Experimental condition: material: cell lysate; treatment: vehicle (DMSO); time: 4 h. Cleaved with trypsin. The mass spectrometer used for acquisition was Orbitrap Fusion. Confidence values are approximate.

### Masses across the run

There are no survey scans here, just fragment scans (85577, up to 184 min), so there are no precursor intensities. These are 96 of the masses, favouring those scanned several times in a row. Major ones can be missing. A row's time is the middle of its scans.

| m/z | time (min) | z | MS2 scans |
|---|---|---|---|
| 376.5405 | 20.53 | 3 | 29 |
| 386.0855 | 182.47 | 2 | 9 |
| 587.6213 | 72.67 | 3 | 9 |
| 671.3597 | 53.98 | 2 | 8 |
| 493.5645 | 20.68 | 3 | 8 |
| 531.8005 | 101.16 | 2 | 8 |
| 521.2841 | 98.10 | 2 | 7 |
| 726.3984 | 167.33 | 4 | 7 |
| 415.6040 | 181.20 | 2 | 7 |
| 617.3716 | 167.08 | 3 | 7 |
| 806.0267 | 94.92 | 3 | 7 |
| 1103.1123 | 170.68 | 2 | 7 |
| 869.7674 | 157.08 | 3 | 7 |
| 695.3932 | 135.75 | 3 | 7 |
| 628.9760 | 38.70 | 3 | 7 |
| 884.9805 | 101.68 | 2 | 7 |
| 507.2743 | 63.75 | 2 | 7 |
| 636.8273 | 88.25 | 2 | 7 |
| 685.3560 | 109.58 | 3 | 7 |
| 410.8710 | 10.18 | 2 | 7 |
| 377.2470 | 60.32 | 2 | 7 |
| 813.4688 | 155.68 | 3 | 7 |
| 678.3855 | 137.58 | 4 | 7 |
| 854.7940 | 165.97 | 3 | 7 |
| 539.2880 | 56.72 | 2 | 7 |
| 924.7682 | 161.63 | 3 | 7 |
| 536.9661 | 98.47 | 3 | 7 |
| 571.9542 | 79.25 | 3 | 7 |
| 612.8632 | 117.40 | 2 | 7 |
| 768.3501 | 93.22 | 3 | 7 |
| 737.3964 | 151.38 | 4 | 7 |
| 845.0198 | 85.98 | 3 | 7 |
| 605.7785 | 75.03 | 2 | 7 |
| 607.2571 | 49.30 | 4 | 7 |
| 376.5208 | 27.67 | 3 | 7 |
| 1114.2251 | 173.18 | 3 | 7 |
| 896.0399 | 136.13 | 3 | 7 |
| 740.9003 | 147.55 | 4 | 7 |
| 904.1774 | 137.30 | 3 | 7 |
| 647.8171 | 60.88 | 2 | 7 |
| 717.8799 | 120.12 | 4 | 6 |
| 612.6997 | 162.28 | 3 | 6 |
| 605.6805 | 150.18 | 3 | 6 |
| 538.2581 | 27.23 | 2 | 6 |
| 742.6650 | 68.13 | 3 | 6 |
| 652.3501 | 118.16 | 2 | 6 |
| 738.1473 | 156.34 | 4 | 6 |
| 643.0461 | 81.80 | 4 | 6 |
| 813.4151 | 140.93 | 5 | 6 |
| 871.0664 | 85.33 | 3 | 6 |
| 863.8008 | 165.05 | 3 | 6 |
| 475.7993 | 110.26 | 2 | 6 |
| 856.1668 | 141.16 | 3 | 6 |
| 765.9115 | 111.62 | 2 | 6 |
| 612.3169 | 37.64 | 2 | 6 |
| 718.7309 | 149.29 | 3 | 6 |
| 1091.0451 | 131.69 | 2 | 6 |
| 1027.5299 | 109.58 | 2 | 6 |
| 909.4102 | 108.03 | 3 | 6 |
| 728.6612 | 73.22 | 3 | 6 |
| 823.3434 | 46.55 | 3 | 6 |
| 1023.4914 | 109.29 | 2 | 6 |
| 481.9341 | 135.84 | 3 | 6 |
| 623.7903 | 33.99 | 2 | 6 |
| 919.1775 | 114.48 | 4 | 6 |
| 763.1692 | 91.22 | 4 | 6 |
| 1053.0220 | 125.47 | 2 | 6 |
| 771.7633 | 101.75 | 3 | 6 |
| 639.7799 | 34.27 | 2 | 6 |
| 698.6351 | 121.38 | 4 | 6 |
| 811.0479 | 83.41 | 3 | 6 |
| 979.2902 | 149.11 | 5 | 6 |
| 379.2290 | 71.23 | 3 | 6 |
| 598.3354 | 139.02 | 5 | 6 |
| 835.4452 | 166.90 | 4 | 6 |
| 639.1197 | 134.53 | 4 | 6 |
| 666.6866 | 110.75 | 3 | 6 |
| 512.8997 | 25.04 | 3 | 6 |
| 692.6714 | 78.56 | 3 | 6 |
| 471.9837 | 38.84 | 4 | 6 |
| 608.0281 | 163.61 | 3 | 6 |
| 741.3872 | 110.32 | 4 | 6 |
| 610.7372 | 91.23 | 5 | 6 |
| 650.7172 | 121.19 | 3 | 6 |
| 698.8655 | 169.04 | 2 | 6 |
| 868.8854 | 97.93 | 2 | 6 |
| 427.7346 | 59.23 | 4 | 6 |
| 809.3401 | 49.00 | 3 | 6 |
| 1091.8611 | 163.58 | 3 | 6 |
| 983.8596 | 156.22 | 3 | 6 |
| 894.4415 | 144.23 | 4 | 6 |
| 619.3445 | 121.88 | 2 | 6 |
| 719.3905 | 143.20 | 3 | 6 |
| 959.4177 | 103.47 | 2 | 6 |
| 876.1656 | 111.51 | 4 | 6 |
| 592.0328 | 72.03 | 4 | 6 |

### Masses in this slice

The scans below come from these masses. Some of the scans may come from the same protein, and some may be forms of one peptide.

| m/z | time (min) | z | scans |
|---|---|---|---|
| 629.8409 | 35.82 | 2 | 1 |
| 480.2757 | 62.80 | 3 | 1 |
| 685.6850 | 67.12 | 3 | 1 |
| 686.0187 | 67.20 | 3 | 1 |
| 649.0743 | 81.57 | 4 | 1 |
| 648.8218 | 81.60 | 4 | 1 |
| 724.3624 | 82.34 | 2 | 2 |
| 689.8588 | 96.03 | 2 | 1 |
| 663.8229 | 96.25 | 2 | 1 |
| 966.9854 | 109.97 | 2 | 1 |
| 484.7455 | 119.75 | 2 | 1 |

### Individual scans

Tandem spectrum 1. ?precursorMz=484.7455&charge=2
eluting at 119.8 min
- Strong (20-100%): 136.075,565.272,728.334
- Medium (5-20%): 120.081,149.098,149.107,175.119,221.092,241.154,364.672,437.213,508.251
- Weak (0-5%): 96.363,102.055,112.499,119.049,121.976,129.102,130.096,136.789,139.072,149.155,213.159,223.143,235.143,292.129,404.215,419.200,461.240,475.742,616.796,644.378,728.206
Proposed sequence: unassigned

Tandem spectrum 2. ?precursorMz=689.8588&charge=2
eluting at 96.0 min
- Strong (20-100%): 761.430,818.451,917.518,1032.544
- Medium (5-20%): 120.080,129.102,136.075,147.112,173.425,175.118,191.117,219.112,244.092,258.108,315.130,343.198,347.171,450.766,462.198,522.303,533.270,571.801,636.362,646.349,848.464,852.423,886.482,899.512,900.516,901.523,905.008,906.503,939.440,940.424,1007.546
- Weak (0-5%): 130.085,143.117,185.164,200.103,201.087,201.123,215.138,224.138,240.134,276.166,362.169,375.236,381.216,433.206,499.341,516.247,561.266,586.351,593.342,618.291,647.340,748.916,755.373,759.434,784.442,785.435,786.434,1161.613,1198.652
Proposed sequence: FAQDVGPAAFVTR (99%)
From: O-acetylhomoserine aminocarboxypropyltransferase/cysteine synthase (CLOSTASPAR_00332, C0CTN4, [Clostridium] asparagiforme)
Labelled peaks: 175.118 -> y1, 276.166 -> y2, 375.236 -> y3, 522.303 -> y4, 593.342 -> y5, 761.430 -> y7, 381.216 -> y7++, 818.451 -> y8, 917.518 -> y9, 1032.544 -> y10, 219.112 -> b2, 347.171 -> b3, 462.198 -> b4, 561.266 -> b5, 618.291 -> b6, 899.512 -> y9-H2O, 571.801 -> y11-H2O++, 191.117 -> a2, 533.270 -> a5, 200.103 -> internal AQ, 201.123 -> internal VT, 240.134 -> internal PAA, 244.092 -> internal QD, 315.130 -> internal AQD, 120.080 -> imm F

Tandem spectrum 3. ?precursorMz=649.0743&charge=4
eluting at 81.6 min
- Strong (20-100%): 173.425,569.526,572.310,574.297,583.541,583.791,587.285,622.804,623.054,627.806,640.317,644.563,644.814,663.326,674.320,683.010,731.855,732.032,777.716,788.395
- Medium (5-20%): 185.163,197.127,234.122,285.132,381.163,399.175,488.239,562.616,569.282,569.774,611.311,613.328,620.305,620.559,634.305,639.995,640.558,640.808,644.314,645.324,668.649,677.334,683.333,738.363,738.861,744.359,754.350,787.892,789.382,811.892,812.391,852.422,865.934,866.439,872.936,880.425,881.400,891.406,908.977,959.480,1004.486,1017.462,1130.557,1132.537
Proposed sequence: NFHFETIQLHAGQERPDPATGAR with an M+1 precursor (99%)
From: O-acetylhomoserine aminocarboxypropyltransferase/cysteine synthase (CLOSTASPAR_00332, C0CTN4, [Clostridium] asparagiforme)
Labelled peaks: 572.310 -> y6, 627.806 -> y12++, 663.326 -> y13++, 731.855 -> y14++, 488.239 -> y14+++, 788.395 -> y15++, 852.422 -> y16++, 639.995 -> y18+++, 683.010 -> y19+++, 732.032 -> y20+++, 777.716 -> y21+++, 583.541 -> y21++++, 620.305 -> y22++++, 399.175 -> b3, 1017.462 -> b8, 1130.557 -> b9, 634.305 -> b10++, 674.320 -> b17+++, 381.163 -> b3-H2O, 234.122 -> a2, 644.314 -> precursor-H2O++++, 644.563 -> precursor-NH3++++, 285.132 -> internal FH, 583.791 -> y21++++ iso1, 620.559 -> y22++++ iso1, 644.814 -> precursor-NH3++++ iso1

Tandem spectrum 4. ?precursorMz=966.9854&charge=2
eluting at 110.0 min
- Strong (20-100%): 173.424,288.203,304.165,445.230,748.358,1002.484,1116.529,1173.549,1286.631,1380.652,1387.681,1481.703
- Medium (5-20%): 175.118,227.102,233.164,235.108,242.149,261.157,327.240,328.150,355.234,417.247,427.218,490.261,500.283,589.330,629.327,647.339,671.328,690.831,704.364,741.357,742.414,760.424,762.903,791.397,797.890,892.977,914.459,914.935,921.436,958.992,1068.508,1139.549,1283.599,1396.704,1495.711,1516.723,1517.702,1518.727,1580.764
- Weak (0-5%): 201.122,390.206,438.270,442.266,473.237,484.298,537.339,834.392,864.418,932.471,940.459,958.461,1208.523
Proposed sequence: GVFIETLGNPNSDVSDIR (99%)
From: O-acetylhomoserine aminocarboxypropyltransferase/cysteine synthase (CLOSTASPAR_00332, C0CTN4, [Clostridium] asparagiforme)
Labelled peaks: 175.118 -> y1, 288.203 -> y2, 490.261 -> y4, 589.330 -> y5, 704.364 -> y6, 1002.484 -> y9, 1116.529 -> y10, 1173.549 -> y11, 1286.631 -> y12, 1387.681 -> y13, 1516.723 -> y14, 304.165 -> b3, 417.247 -> b4, 647.339 -> b6, 760.424 -> b7, 473.237 -> y4-NH3, 629.327 -> b6-H2O, 742.414 -> b7-H2O, 914.459 -> b9-NH3, 233.164 -> internal FI-CO, 261.157 -> internal FI

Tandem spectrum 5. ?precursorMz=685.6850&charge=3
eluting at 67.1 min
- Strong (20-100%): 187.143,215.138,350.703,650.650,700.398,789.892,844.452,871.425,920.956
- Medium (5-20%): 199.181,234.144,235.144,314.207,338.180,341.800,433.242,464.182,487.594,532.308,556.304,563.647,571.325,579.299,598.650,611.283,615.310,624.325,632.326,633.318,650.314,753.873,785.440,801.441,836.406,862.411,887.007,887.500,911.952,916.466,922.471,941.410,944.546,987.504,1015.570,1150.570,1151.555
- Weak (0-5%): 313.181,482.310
Proposed sequence: TIVYGQDKYADTPAVQASK (99%)
From: Cytidine and deoxycytidylate deaminase zinc-binding region (CLOSTASPAR_06202, C0DA99, [Clostridium] asparagiforme)
Labelled peaks: 234.144 -> y2, 433.242 -> y4, 532.308 -> y5, 700.398 -> y7, 350.703 -> y7++, 801.441 -> y8, 916.466 -> y9, 987.504 -> y10, 1150.570 -> y11, 789.892 -> y15++, 871.425 -> y16++, 920.956 -> y17++, 215.138 -> b2, 314.207 -> b3, 862.411 -> y16-H2O++, 911.952 -> y17-H2O++, 187.143 -> a2

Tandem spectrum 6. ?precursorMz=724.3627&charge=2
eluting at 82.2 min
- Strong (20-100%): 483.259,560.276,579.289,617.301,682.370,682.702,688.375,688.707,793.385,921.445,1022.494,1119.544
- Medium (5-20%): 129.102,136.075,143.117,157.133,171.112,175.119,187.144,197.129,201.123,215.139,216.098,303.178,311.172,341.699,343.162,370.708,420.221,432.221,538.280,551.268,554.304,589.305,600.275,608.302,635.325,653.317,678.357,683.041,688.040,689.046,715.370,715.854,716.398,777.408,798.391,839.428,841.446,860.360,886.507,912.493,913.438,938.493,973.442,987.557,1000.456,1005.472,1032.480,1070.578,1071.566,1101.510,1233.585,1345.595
Proposed sequence: LTNPTQDVFEQR (99%)
From: O-acetylhomoserine aminocarboxypropyltransferase/cysteine synthase (CLOSTASPAR_00332, C0CTN4, [Clostridium] asparagiforme)
Labelled peaks: 175.119 -> y1, 303.178 -> y2, 432.221 -> y3, 579.289 -> y4, 678.357 -> y5, 793.385 -> y6, 921.445 -> y7, 1022.494 -> y8, 1119.544 -> y9, 560.276 -> y9++, 1233.585 -> y10, 617.301 -> y10++, 215.139 -> b2, 1005.472 -> y8-NH3, 551.268 -> y9-H2O++, 197.129 -> b2-H2O, 311.172 -> b3-H2O, 187.144 -> a2, 715.854 -> precursor-NH3++, 216.098 -> internal TN, 343.162 -> internal QDV

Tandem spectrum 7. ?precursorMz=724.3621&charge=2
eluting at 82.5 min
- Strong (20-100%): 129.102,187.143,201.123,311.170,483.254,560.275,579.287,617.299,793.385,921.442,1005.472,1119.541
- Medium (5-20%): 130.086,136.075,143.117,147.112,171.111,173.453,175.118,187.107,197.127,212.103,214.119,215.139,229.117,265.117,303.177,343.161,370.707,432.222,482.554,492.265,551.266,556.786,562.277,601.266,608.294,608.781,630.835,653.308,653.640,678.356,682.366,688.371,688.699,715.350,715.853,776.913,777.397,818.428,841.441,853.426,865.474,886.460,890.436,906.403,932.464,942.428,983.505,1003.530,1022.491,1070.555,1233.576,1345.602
The same precursor as scan 6 and at about the same time. The peaks in common include scan 6's y5, y6, y7, y8, y9, y9++, y10 and y10++.
Proposed sequence: LTNPTQDVFEQR (99%)
From: O-acetylhomoserine aminocarboxypropyltransferase/cysteine synthase (CLOSTASPAR_00332, C0CTN4, [Clostridium] asparagiforme)
Labelled peaks: 175.118 -> y1, 303.177 -> y2, 432.222 -> y3, 579.287 -> y4, 678.356 -> y5, 793.385 -> y6, 921.442 -> y7, 1022.491 -> y8, 1119.541 -> y9, 560.275 -> y9++, 1233.576 -> y10, 617.299 -> y10++, 215.139 -> b2, 1005.472 -> y8-NH3, 551.266 -> y9-H2O++, 608.294 -> y10-H2O++, 608.781 -> y10-NH3++, 197.127 -> b2-H2O, 311.170 -> b3-H2O, 187.143 -> a2, 715.350 -> precursor-H2O++, 715.853 -> precursor-NH3++, 212.103 -> internal NP, 343.161 -> internal QDV

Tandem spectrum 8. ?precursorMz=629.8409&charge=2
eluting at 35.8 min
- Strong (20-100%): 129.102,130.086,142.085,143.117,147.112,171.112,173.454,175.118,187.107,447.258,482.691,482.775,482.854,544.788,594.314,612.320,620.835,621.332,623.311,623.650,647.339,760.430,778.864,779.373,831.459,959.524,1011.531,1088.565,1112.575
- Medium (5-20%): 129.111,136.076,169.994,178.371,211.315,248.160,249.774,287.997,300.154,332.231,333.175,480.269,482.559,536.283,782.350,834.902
Proposed sequence: AVEQAIRENTK (99%)
From: O-acetylhomoserine aminocarboxypropyltransferase/cysteine synthase (CLOSTASPAR_00332, C0CTN4, [Clostridium] asparagiforme)
Labelled peaks: 147.112 -> y1, 248.160 -> y2, 647.339 -> y5, 760.430 -> y6, 831.459 -> y7, 959.524 -> y8, 480.269 -> y8++, 1088.565 -> y9, 544.788 -> y9++, 594.314 -> y10++, 171.112 -> b2, 300.154 -> b3, 1011.531 -> b9, 1112.575 -> b10, 129.102 -> y1-H2O, 130.086 -> y1-NH3, 536.283 -> y9-NH3++, 143.117 -> a2, 620.835 -> precursor-H2O++, 621.332 -> precursor-NH3++, 129.111 -> imm R

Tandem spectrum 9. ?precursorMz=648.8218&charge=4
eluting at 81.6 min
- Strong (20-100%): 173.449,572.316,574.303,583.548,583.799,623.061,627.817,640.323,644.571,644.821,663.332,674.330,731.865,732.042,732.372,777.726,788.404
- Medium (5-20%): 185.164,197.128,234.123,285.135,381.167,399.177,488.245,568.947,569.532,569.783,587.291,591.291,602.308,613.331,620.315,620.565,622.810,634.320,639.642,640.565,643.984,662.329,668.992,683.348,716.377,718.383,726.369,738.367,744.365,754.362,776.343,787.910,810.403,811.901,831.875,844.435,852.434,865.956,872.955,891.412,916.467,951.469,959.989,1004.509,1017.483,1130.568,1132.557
Proposed sequence: NFHFETIQLHAGQERPDPATGAR (90%)
From: O-acetylhomoserine aminocarboxypropyltransferase/cysteine synthase (CLOSTASPAR_00332, C0CTN4, [Clostridium] asparagiforme)
Labelled peaks: 572.316 -> y6, 627.817 -> y12++, 663.332 -> y13++, 731.865 -> y14++, 488.245 -> y14+++, 788.404 -> y15++, 852.434 -> y16++, 732.042 -> y20+++, 777.726 -> y21+++, 583.548 -> y21++++, 620.315 -> y22++++, 399.177 -> b3, 776.343 -> b6, 1017.483 -> b8, 1130.568 -> b9, 634.320 -> b10++, 674.330 -> b17+++, 381.167 -> b3-H2O, 234.123 -> a2, 644.571 -> precursor-NH3++++, 285.135 -> internal FH, 583.799 -> y21++++ iso1, 620.565 -> y22++++ iso1, 644.821 -> precursor-NH3++++ iso1, 732.372 -> y20+++ iso1

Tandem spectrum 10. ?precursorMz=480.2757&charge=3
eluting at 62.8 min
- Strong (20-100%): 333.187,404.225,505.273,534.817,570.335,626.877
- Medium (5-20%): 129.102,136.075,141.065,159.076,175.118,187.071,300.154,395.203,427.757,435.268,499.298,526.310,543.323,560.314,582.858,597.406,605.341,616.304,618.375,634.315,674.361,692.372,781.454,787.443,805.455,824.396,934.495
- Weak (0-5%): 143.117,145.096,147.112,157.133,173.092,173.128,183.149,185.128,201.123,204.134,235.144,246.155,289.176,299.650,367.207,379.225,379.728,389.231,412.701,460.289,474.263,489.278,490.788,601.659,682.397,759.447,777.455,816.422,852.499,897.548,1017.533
Proposed sequence: GELAAQGIRPGTIR (99%)
From: O-acetylhomoserine aminocarboxypropyltransferase/cysteine synthase (CLOSTASPAR_00332, C0CTN4, [Clostridium] asparagiforme)
Labelled peaks: 175.118 -> y1, 543.323 -> y5, 435.268 -> y8++, 499.298 -> y9++, 534.817 -> y10++, 570.335 -> y11++, 626.877 -> y12++, 187.071 -> b2, 300.154 -> b3, 682.397 -> y6-NH3, 852.499 -> y8-NH3, 490.788 -> y9-NH3++, 159.076 -> a2, 157.133 -> internal LA-CO, 185.128 -> internal LA
Probably co-isolated: TGVHPISLETASAR, 3+, precursor 480.26. Ions: 246.155 -> y2, 333.187 -> y3, 395.203 -> b4, 404.225 -> y4, 505.273 -> y5, 605.341 -> b6, 634.315 -> y6, 692.372 -> b7, 805.455 -> b8, 934.495 -> b9

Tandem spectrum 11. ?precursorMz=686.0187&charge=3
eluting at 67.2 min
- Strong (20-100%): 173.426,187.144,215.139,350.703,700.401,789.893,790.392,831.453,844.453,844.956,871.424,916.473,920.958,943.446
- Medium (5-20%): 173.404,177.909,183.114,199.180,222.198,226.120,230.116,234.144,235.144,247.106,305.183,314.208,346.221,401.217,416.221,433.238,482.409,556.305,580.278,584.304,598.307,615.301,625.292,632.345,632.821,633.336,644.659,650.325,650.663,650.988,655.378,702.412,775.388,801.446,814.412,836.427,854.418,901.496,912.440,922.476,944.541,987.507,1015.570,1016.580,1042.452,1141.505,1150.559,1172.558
Proposed sequence: TIVYGQDKYADTPAVQASK with an M+1 precursor (99%)
From: Cytidine and deoxycytidylate deaminase zinc-binding region (CLOSTASPAR_06202, C0DA99, [Clostridium] asparagiforme)
Labelled peaks: 234.144 -> y2, 305.183 -> y3, 433.238 -> y4, 700.401 -> y7, 350.703 -> y7++, 801.446 -> y8, 916.473 -> y9, 987.507 -> y10, 789.893 -> y15++, 871.424 -> y16++, 920.958 -> y17++, 215.139 -> b2, 314.208 -> b3, 912.440 -> y17-NH3++, 187.144 -> a2, 790.392 -> y15++ iso1

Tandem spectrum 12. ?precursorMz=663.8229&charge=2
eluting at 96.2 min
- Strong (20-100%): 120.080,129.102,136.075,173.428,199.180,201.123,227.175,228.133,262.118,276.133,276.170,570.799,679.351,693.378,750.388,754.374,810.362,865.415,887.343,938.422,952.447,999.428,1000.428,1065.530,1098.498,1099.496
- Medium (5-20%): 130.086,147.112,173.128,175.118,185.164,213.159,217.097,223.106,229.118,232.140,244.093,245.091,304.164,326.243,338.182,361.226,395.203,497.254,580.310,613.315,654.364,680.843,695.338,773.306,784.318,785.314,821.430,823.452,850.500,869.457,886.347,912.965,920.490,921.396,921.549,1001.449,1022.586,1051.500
Proposed sequence: FNLSDAGNIYGR (98%)
From: O-acetylhomoserine aminocarboxypropyltransferase/cysteine synthase (CLOSTASPAR_00332, C0CTN4, [Clostridium] asparagiforme)
Labelled peaks: 175.118 -> y1, 232.140 -> y2, 395.203 -> y3, 679.351 -> y6, 750.388 -> y7, 865.415 -> y8, 952.447 -> y9, 1065.530 -> y10, 262.118 -> b2, 245.091 -> b2-NH3, 244.093 -> internal DAG, 120.080 -> imm F, 136.075 -> imm Y

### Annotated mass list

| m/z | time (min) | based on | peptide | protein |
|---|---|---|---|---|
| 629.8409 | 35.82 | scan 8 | AVEQAIRENTK | O-acetylhomoserine aminocarboxypropyltransferase/cysteine synthase (C0CTN4) |
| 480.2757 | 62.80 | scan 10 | GELAAQGIRPGTIR | O-acetylhomoserine aminocarboxypropyltransferase/cysteine synthase (C0CTN4) |
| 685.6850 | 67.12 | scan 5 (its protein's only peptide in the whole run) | TIVYGQDKYADTPAVQASK | Cytidine and deoxycytidylate deaminase zinc-binding region (C0DA99) (rests on one peptide) |
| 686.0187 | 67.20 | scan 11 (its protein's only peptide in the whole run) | TIVYGQDKYADTPAVQASK with an M+1 precursor | Cytidine and deoxycytidylate deaminase zinc-binding region (C0DA99) (rests on one peptide) |
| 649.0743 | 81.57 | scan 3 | NFHFETIQLHAGQERPDPATGAR with an M+1 precursor | O-acetylhomoserine aminocarboxypropyltransferase/cysteine synthase (C0CTN4) |
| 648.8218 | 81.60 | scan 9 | NFHFETIQLHAGQERPDPATGAR | O-acetylhomoserine aminocarboxypropyltransferase/cysteine synthase (C0CTN4) |
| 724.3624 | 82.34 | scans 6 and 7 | LTNPTQDVFEQR | O-acetylhomoserine aminocarboxypropyltransferase/cysteine synthase (C0CTN4) |
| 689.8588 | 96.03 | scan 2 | FAQDVGPAAFVTR | O-acetylhomoserine aminocarboxypropyltransferase/cysteine synthase (C0CTN4) |
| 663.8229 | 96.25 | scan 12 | FNLSDAGNIYGR | O-acetylhomoserine aminocarboxypropyltransferase/cysteine synthase (C0CTN4) |
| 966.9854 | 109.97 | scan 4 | GVFIETLGNPNSDVSDIR | O-acetylhomoserine aminocarboxypropyltransferase/cysteine synthase (C0CTN4) |
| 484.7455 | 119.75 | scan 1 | no label | - |

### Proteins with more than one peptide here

- Scans 2, 3, 4, 6, 7, 8, 9, 10 and 12: 7 peptides of O-acetylhomoserine aminocarboxypropyltransferase/cysteine synthase (CLOSTASPAR_00332, C0CTN4, [Clostridium] asparagiforme). These scans cover residues 11-33, 55-78, 147-175, 258-270 and 400-413 of its 439 residues.